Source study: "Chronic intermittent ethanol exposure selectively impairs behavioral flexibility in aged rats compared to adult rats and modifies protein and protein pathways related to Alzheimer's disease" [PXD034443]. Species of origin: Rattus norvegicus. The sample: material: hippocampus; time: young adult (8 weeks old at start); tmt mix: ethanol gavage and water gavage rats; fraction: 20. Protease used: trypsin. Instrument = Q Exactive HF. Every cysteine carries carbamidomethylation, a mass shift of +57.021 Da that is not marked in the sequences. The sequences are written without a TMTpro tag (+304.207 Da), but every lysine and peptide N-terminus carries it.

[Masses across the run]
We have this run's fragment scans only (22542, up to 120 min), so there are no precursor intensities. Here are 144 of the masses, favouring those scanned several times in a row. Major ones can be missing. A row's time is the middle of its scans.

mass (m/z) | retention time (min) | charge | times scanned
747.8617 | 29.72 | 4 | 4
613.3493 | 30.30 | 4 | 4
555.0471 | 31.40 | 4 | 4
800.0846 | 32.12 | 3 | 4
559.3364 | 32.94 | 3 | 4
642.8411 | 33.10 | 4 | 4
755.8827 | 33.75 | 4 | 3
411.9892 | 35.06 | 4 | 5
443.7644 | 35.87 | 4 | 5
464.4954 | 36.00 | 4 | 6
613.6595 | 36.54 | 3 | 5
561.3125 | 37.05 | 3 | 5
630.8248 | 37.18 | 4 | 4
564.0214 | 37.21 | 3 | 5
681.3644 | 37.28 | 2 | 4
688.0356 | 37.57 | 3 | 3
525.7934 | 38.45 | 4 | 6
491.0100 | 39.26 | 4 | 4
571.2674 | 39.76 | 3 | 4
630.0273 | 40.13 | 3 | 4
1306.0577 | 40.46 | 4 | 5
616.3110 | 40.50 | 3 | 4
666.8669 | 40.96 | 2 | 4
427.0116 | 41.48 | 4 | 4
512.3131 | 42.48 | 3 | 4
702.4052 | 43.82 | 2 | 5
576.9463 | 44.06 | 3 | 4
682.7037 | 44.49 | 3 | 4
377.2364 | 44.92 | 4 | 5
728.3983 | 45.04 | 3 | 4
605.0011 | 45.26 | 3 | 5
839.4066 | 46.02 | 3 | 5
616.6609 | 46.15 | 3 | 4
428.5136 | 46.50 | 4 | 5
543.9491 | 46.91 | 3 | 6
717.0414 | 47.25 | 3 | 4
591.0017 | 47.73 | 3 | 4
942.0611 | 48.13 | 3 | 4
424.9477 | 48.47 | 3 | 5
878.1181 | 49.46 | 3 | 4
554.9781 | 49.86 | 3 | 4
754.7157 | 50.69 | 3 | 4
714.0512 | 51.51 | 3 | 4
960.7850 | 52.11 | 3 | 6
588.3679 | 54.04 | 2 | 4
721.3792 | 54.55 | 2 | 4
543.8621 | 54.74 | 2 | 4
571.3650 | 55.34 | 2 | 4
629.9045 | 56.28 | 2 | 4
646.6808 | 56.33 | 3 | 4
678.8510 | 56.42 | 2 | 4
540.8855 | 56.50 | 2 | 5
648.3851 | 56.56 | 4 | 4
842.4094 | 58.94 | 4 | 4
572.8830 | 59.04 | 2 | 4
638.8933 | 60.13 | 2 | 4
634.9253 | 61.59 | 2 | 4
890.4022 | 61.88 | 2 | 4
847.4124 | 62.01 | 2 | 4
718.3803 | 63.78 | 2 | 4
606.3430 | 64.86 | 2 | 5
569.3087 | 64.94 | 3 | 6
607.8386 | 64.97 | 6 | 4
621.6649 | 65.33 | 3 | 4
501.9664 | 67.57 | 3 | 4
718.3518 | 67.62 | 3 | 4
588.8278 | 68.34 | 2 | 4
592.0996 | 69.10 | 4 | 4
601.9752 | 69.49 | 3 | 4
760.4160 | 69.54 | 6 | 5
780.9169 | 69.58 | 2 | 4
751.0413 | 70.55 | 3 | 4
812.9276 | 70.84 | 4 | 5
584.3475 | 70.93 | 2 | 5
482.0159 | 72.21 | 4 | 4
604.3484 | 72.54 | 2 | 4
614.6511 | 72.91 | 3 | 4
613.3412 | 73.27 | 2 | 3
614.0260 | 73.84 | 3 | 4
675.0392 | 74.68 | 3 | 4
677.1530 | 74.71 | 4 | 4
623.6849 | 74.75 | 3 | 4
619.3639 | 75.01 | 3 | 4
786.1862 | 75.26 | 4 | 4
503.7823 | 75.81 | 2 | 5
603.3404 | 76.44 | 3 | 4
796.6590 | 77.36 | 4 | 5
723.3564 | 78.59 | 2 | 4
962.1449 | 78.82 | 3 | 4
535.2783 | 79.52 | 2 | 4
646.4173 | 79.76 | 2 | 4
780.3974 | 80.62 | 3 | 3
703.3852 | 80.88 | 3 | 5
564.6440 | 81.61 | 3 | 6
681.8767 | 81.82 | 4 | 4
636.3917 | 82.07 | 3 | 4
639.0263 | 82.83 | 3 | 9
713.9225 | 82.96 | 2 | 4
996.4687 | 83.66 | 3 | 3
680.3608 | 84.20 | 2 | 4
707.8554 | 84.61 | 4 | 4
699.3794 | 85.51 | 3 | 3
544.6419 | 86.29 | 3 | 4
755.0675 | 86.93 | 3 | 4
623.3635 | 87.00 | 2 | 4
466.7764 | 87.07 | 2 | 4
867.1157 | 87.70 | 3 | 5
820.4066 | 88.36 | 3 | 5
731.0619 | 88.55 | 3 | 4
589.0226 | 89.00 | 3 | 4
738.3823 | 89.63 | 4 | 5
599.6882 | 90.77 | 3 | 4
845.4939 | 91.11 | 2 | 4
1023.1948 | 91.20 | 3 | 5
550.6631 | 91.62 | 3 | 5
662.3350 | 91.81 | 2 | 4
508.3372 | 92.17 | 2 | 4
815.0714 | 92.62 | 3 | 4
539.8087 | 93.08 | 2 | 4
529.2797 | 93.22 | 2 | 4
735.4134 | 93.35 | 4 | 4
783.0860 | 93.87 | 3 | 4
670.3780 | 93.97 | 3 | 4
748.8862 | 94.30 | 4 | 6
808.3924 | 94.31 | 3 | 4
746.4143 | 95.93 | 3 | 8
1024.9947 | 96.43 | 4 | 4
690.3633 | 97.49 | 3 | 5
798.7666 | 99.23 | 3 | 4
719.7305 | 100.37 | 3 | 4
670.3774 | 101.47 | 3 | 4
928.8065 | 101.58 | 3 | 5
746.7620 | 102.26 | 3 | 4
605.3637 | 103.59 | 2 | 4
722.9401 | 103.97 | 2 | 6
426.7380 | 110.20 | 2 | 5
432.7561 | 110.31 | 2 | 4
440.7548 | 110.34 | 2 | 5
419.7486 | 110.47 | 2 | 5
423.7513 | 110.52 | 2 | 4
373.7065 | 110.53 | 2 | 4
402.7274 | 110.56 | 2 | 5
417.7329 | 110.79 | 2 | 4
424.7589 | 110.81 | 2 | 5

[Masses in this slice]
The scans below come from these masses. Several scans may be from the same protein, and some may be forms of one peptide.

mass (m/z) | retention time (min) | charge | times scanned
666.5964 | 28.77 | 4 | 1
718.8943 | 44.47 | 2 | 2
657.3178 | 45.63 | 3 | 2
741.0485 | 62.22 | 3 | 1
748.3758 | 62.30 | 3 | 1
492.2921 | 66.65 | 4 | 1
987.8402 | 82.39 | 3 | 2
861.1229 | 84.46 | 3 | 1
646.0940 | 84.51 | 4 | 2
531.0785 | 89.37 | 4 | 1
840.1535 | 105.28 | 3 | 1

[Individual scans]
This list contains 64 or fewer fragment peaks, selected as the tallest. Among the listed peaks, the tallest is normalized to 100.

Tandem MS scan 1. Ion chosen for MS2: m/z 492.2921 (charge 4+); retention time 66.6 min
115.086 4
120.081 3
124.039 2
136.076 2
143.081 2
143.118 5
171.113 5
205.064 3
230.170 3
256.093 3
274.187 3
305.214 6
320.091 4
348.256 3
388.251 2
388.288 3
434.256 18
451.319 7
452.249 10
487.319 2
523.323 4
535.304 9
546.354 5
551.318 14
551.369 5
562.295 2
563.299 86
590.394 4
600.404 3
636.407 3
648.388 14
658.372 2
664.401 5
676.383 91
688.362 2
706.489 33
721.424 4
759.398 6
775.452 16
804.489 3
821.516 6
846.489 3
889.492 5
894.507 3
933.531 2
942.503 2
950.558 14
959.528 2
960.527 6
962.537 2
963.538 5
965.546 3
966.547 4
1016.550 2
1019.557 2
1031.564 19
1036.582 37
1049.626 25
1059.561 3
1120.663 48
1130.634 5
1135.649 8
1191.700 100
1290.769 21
Annotation:
ion	m/z
internal AA-CO	115.086
internal AA	143.081
internal VA-CO	143.118
internal VA	171.113
whole tag	305.214
b1	434.256
y1	451.319
a2	535.304
b2	563.299
y2-NH3	590.394
a3	648.388
b3-H2O	658.372
b3	676.383
y3	706.489
b4	775.452
y4-NH3	804.489
y4	821.516
b5	846.489
y5-NH3	933.531
y5	950.558
y6	1049.626
y7	1120.663
y8	1191.700
y9	1290.769
Matches:
1. EELVAAVEDVRK (prob. 99%)
Protein: Catenin alpha-2 (Ctnna2, A0ABK0LFY4)

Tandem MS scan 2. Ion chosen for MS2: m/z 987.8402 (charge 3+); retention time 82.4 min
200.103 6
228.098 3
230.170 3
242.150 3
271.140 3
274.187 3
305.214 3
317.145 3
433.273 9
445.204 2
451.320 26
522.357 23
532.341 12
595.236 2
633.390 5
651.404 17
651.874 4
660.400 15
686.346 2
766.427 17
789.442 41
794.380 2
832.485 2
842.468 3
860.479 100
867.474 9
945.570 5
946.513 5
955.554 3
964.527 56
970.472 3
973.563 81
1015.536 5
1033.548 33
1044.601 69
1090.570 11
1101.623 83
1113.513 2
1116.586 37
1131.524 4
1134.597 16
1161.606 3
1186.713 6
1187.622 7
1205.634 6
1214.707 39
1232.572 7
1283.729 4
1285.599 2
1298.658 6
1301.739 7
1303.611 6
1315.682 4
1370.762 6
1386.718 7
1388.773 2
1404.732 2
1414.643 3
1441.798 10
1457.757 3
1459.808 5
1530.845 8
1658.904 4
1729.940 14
Annotation:
ion	m/z
internal AQ	200.103
internal IAG	242.150
internal AAQ	271.140
whole tag	305.214
internal SSAA	317.145
b1	433.273
y1	451.320
y2	522.357
b2	532.341
y3-H2O	633.390
y3	651.404
b3	660.400
y4	766.427
b4	789.442
a5	832.485
b5-H2O	842.468
b5	860.479
y5	867.474
a6	945.570
y6-H2O	946.513
b6-H2O	955.554
y6	964.527
b6	973.563
y7-H3PO4	1033.548
b7	1044.601
b8	1101.623
y7-H2O	1113.513
y7	1131.524
y8-H3PO4	1134.597
a9	1186.713
y9-H3PO4	1205.634
b9	1214.707
y8	1232.572
b10-H2O	1283.729
y9-H2O	1285.599
b10	1301.739
y9	1303.611
b11-H2O	1370.762
b11	1388.773
y11-H3PO4	1404.732
y10-NH3	1414.643
b12-H2O	1441.798
b12	1459.808
b13	1530.845
b14	1658.904
b15	1729.940
Matches:
1. QVQEAIAGISSAAQATS(+79.97)PTDEAK (prob. 99%)
Protein: Catenin alpha-2 (Ctnna2, A0ABK0LFY4)

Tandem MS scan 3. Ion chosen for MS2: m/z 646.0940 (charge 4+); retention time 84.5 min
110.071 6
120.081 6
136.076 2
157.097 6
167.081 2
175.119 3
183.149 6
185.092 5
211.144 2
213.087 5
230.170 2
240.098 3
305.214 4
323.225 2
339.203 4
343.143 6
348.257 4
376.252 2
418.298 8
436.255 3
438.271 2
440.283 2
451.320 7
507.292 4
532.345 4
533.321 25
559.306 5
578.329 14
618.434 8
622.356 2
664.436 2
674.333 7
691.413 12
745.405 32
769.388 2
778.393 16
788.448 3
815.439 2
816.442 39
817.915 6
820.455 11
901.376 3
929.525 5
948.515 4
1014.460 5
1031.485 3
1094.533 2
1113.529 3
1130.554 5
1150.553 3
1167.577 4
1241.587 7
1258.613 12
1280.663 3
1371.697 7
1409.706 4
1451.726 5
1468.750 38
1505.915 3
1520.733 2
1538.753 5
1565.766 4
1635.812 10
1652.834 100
Annotation:
ion	m/z
internal PS-CO	157.097
internal PS-H2O	167.081
y1	175.119
internal IP-CO	183.149
internal PS	185.092
internal IP	211.144
internal DP	213.087
whole tag	305.214
internal PIQ	339.203
b1	418.298
internal PIQV	438.271
b2	533.321
y4	559.306
internal PSPIQV	622.356
y5	674.333
b4	745.405
y13-H2O^2	769.388
y13^2	778.393
a5	788.448
b5	816.442
y14-H2O^2	817.915
y7-NH3	901.376
b6	929.525
y8-NH3	1014.460
y8	1031.485
y9-NH3	1113.529
y9	1130.554
y10-NH3	1241.587
y10	1258.613
y11	1371.697
y12-NH3	1451.726
y12	1468.750
y13-NH3	1538.753
y14-NH3	1635.812
y14	1652.834
Matches:
1. IDPDAIPSPIQVIEDDRNNR (prob. 50%)
2. LDPDAIPSPIQVIEDDRNNR (prob. 50%)
These differ only by I and L, which have the same mass.
Protein: SEC24 homolog C, COPII coat complex component (Sec24c, A0A0G2K626)

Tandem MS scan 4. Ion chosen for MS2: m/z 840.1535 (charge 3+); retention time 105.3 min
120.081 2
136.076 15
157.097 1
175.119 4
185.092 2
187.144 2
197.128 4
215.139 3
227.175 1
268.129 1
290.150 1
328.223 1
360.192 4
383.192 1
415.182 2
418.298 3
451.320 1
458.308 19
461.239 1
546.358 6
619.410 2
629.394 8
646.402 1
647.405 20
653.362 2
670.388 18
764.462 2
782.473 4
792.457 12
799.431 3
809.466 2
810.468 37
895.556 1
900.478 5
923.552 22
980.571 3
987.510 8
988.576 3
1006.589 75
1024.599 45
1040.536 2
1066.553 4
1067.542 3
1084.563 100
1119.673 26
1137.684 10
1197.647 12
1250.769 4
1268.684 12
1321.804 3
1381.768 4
Annotation:
ion	m/z
Imm-Y	136.076
internal PS-CO	157.097
y1	175.119
internal PS	185.092
internal IT-CO	187.144
internal IT-H2O	197.128
internal IT	215.139
internal LL	227.175
internal ITL	328.223
internal PDGL	383.192
internal PSTE	415.182
b1	418.298
y4	458.308
b2	546.358
a3	619.410
b3-H2O	629.394
b3	647.405
y6-NH3	653.362
y6	670.388
a4	782.473
b4-H2O	792.457
y7	799.431
b4	810.468
a5	895.556
y8	900.478
b5	923.552
y9	987.510
b6-H2O	1006.589
b6	1024.599
y10-H2O	1066.553
y10-NH3	1067.542
y10	1084.563
b7-H2O	1119.673
b7	1137.684
y11	1197.647
b8	1250.769
y12	1268.684
b9	1321.804
y13	1381.768
Matches:
1. LQTYITLLALPSTEPDGLLR (prob. 99%)
Protein: Protein phosphatase 1 regulatory subunit 21 (Ppp1r21, F1LYZ8)

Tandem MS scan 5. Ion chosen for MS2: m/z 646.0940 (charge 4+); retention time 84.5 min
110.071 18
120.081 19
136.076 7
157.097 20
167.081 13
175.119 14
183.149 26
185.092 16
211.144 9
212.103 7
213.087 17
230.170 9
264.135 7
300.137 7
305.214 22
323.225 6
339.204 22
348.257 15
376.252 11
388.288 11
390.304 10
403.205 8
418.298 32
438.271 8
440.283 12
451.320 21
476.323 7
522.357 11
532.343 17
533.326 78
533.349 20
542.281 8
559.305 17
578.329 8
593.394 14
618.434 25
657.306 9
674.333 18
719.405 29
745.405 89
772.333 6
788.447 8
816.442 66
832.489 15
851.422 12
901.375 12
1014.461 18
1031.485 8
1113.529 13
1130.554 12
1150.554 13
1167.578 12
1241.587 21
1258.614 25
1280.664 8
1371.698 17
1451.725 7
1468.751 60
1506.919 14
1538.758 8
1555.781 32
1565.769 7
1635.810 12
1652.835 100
Annotation:
ion	m/z
internal PS-CO	157.097
internal PS-H2O	167.081
y1	175.119
internal IP-CO	183.149
internal PS	185.092
internal IP	211.144
internal DP	213.087
whole tag	305.214
internal PIQ	339.204
a1	390.304
y3	403.205
b1	418.298
internal PIQV	438.271
b2	533.326
y4-NH3	542.281
y4	559.305
y5-NH3	657.306
y5	674.333
b4	745.405
y6-NH3	772.333
a5	788.447
b5	816.442
y7-NH3	901.375
y8-NH3	1014.461
y8	1031.485
y9-NH3	1113.529
y9	1130.554
y10-NH3	1241.587
y10	1258.614
y11	1371.698
y12-NH3	1451.725
y12	1468.751
y13-NH3	1538.758
y13	1555.781
y14-NH3	1635.810
y14	1652.835
Matches:
1. IDPDAIPSPIQVIEDDRNNR (prob. 50%)
2. LDPDAIPSPIQVIEDDRNNR (prob. 50%)
These differ only by I and L, which have the same mass.
Protein: SEC24 homolog C, COPII coat complex component (Sec24c, A0A0G2K626)

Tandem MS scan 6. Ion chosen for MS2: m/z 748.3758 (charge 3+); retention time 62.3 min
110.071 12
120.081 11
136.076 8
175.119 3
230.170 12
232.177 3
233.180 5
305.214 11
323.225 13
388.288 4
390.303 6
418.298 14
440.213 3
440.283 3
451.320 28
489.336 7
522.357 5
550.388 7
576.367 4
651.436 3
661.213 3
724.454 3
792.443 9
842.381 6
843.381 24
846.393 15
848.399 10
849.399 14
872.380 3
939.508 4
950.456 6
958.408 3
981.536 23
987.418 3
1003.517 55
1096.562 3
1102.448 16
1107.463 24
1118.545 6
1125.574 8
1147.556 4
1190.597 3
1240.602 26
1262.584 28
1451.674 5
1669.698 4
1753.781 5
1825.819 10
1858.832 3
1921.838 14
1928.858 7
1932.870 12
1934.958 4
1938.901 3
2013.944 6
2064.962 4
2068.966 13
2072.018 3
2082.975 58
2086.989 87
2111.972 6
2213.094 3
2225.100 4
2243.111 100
Annotation:
ion	m/z
Imm-F	120.081
whole tag	305.214
a1	390.303
b1	418.298
y1	451.320
b2	489.336
y2	550.388
b3	576.367
y4	724.454
b5	792.443
b6	939.508
y6	981.536
y7	1118.545
b8	1125.574
b9	1262.584
y10	1451.674
y14	1825.819
precursor	2243.111
Matches:
1. IASSEFADDPCSSVK with a sodium ion in place of a proton (+21.982 Da); the site is not settled (prob. 90%)
Protein: Catenin alpha-2 (Ctnna2, A0ABK0LFY4)

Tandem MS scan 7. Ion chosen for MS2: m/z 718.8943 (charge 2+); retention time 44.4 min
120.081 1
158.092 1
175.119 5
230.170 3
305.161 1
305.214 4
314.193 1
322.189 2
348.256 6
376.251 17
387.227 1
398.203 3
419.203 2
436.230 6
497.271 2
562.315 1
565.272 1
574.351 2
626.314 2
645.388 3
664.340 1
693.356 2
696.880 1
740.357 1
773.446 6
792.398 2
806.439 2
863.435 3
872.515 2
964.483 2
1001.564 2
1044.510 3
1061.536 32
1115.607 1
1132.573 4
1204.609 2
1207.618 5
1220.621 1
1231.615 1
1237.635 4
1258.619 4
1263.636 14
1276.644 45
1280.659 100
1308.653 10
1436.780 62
Annotation:
ion	m/z
Imm-F	120.081
y1-NH3	158.092
y1	175.119
y2-NH3	305.161
whole tag	305.214
y2	322.189
a1	348.256
b1	376.251
internal PTAQ	398.203
y3-NH3	419.203
y3	436.230
internal PTAQV	497.271
y4	565.272
b3	574.351
internal PTAQVE	626.314
b4	645.388
y5	664.340
b5	773.446
y6	792.398
y7	863.435
b6	872.515
y8	964.483
b7	1001.564
y9-NH3	1044.510
y9	1061.536
b8	1115.607
precursor	1436.780
Matches:
1. APTAQVENFR (prob. 99%)
Protein: Tenascin (Q62657)

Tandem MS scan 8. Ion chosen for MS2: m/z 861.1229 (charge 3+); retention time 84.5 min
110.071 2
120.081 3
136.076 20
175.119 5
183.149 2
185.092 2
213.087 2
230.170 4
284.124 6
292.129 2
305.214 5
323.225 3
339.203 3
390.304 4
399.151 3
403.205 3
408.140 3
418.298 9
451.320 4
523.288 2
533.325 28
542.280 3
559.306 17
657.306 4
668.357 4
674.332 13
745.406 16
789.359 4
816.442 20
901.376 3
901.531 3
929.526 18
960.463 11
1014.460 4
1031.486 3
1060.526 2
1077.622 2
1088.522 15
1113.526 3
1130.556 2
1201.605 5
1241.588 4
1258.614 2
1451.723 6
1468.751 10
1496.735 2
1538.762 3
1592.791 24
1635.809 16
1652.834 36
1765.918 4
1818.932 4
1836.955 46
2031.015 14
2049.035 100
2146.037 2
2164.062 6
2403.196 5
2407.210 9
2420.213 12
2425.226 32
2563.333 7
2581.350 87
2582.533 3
Annotation:
ion	m/z
y1	175.119
internal PS	185.092
internal DP	213.087
internal PDA	284.124
whole tag	305.214
internal PIQ	339.203
a1	390.304
internal DPDA	399.151
y3	403.205
b1	418.298
internal PSPIQ	523.288
b2	533.325
y4-NH3	542.280
y4	559.306
y5-NH3	657.306
y5	674.332
b4	745.406
y6	789.359
b5	816.442
y7-NH3	901.376
a6	901.531
b6	929.526
y8-NH3	1014.460
y8	1031.486
y9-NH3	1113.526
y9	1130.556
y10-NH3	1241.588
y10	1258.614
y12-NH3	1451.723
y12	1468.751
y13-NH3	1538.762
y14-NH3	1635.809
y14	1652.834
y15	1765.918
y16-H2O	1818.932
y16	1836.955
y18-H2O	2031.015
y18	2049.035
y19-H2O	2146.037
y19	2164.062
precursor	2581.350
Matches:
1. IDPDAIPSPIQVIEDDRNNR (prob. 50%)
2. LDPDAIPSPIQVIEDDRNNR (prob. 50%)
These differ only by I and L, which have the same mass.
Protein: SEC24 homolog C, COPII coat complex component (Sec24c, A0A0G2K626)

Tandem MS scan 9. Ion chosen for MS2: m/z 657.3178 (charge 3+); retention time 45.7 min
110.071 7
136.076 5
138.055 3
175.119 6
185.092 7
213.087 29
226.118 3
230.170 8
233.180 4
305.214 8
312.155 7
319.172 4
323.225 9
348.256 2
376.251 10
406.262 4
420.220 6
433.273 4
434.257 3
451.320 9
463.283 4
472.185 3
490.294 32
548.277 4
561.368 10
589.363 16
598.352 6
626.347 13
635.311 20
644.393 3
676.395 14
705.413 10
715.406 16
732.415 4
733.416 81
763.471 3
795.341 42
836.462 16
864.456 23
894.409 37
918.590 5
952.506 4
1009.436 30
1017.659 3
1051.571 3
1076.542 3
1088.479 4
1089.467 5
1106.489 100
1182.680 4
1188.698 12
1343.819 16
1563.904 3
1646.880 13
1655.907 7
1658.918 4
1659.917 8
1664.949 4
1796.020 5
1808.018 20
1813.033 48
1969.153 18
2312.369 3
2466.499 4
Annotation:
ion	m/z
y1	175.119
internal PD-CO	185.092
internal PD	213.087
whole tag	305.214
internal PDV	312.155
y3	319.172
a1	348.256
b1	376.251
y4	420.220
b2	433.273
internal PDVC	472.185
b3	490.294
y5	548.277
a4	561.368
b4	589.363
y6	635.311
b5	676.395
b6-H2O	715.406
b6	733.416
y7	795.341
a7	836.462
b7	864.456
y8	894.409
y9	1009.436
b9	1076.542
y10-H2O	1088.479
y10-NH3	1089.467
y10	1106.489
Matches:
1. AGGVSGMPDVCSQTGSR (prob. 99%)
Protein: Aspartate beta-hydroxylase domain containing 1 (Asphd1, D3ZWE1)

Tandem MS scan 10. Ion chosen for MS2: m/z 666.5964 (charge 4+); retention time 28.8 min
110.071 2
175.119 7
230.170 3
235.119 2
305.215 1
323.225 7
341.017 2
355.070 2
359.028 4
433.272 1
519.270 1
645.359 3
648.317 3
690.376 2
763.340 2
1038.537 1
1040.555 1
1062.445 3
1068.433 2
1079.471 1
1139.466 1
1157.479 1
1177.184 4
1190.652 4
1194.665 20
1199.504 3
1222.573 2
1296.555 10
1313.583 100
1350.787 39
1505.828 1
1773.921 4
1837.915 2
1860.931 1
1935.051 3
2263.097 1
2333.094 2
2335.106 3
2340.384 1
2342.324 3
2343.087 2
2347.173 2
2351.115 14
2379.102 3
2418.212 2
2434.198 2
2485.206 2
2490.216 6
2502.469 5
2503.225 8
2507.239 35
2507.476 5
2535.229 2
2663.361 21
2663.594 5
Annotation:
ion	m/z
Imm-H	110.071
y1	175.119
internal PH	235.119
whole tag	305.215
b1	433.272
y5	519.270
y6	648.317
b3	690.376
y7	763.340
y9-NH3	1062.445
y9	1079.471
y10-NH3	1199.504
y11-NH3	1296.555
y11	1313.583
b6	1350.787
b14	2347.173
b15	2418.212
precursor	2663.361
Matches:
1. QQELKDPHCRDEMAAAR (prob. 99%)
Protein: Catenin alpha-2 (Ctnna2, A0ABK0LFY4)

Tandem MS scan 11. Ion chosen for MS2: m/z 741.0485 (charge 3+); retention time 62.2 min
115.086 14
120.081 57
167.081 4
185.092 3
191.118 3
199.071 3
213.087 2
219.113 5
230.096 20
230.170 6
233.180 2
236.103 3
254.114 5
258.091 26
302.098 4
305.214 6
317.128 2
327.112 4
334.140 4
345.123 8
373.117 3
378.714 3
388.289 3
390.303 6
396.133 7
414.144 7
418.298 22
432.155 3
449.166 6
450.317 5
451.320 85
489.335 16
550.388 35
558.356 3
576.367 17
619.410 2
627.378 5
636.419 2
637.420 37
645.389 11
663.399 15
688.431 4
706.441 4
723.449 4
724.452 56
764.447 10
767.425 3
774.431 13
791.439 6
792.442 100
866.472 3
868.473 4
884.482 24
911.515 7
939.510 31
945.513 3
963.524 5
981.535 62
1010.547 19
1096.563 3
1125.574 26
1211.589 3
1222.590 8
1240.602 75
Against scan 6, this peptide measures about 21.98 Da lighter. The peaks in common include scan 6's b3, b5, b6, b8, y1, y2, y4 and y6. Moved by the same mass: that scan's b9 to 1240.602, y7 to 1096.563.
Annotation:
ion	m/z
Imm-F	120.081
internal DP-CO	185.092
internal FA-CO	191.118
internal DP	213.087
internal FA	219.113
internal PC-CO	230.096
internal PC	258.091
internal ADD	302.098
whole tag	305.214
internal PCS-H2O	327.112
internal FAD	334.140
internal PCS	345.123
internal DPC	373.117
a1	390.303
b1	418.298
internal PCSS	432.155
internal FADD	449.166
y1	451.320
b2	489.335
y2	550.388
b3-H2O	558.356
b3	576.367
y3-H2O	619.410
y3	637.420
b4-H2O	645.389
b4	663.399
y4-H2O	706.441
y4	724.452
a5	764.447
b5-H2O	774.431
b5	792.442
y5-H2O	866.472
y5	884.482
a6	911.515
b6	939.510
y6-H2O	963.524
y6	981.535
b7	1010.547
y7	1096.563
b8	1125.574
y8	1211.589
b9-H2O	1222.590
b9	1240.602
Matches:
1. IASSEFADDPCSSVK (prob. 99%)
Protein: Catenin alpha-2 (Ctnna2, A0ABK0LFY4)

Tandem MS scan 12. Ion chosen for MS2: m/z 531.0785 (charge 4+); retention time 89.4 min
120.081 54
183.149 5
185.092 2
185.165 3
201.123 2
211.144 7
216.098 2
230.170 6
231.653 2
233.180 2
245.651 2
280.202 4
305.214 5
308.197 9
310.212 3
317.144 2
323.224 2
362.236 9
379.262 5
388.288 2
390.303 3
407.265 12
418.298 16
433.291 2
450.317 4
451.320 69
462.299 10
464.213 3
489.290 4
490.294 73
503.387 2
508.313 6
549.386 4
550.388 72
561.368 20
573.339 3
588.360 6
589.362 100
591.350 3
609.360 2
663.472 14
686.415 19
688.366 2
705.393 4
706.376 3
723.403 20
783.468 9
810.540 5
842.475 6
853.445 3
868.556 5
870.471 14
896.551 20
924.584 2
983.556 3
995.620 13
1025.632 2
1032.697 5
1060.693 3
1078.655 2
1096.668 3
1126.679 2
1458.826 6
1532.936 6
Annotation:
ion	m/z
Imm-F	120.081
internal PL-CO	183.149
internal VT	201.123
internal PL	211.144
internal TN	216.098
whole tag	305.214
internal PPL	308.197
internal PLV	310.212
internal TTN	317.144
b1	362.236
internal VPPL	407.265
y1	451.320
a2	462.299
internal TTNF	464.213
b2	490.294
internal PPLVT	508.313
y2	550.388
a3	561.368
b3	589.362
internal PPLVTT	609.360
y3	663.472
b4	686.415
b5	783.468
y4	810.540
a6	868.556
b6	896.551
y5	924.584
b7	995.620
y6	1025.632
b8-H2O	1078.655
b8	1096.668
y7	1126.679
b11	1458.826
y11	1532.936
Matches:
1. GQVPPLVTTNFLVK (prob. 99%)
Protein: SEC24 homolog C, COPII coat complex component (Sec24c, A0A0G2K626)

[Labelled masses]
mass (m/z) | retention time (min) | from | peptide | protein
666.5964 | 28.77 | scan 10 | QQELKDPHCRDEMAAAR | Ctnna2
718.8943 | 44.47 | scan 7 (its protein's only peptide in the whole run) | APTAQVENFR | Tenascin (Q62657) (rests on one peptide)
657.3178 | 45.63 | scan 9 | AGGVSGMPDVCSQTGSR | Asphd1
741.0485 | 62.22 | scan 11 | IASSEFADDPCSSVK | Ctnna2
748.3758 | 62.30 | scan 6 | IASSEFADDPCSSVK and a sodium ion in place of a proton (+21.982 Da), position not fixed by the fragments | Ctnna2
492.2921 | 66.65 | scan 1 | EELVAAVEDVRK | Ctnna2
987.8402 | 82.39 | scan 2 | QVQEAIAGISSAAQATS(+79.97)PTDEAK | Ctnna2
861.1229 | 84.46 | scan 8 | IDPDAIPSPIQVIEDDRNNR (I or L uncertain) | Sec24c
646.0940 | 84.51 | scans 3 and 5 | IDPDAIPSPIQVIEDDRNNR (I or L uncertain) | Sec24c
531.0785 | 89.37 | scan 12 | GQVPPLVTTNFLVK | Sec24c
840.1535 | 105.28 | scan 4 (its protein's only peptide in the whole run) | LQTYITLLALPSTEPDGLLR | Ppp1r21 (rests on one peptide)

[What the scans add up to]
- Scans 1, 2, 6, 10 and 11: 4 peptides of Catenin alpha-2 (Ctnna2, A0ABK0LFY4). These scans cover residues 100-111, 118-132, 207-223 and 259-281 of its 966 residues.
- Scans 3, 5, 8 and 12: 2 peptides of SEC24 homolog C, COPII coat complex component (Sec24c, A0A0G2K626). These scans cover residues 345-364 and 375-388 of its 1118 residues.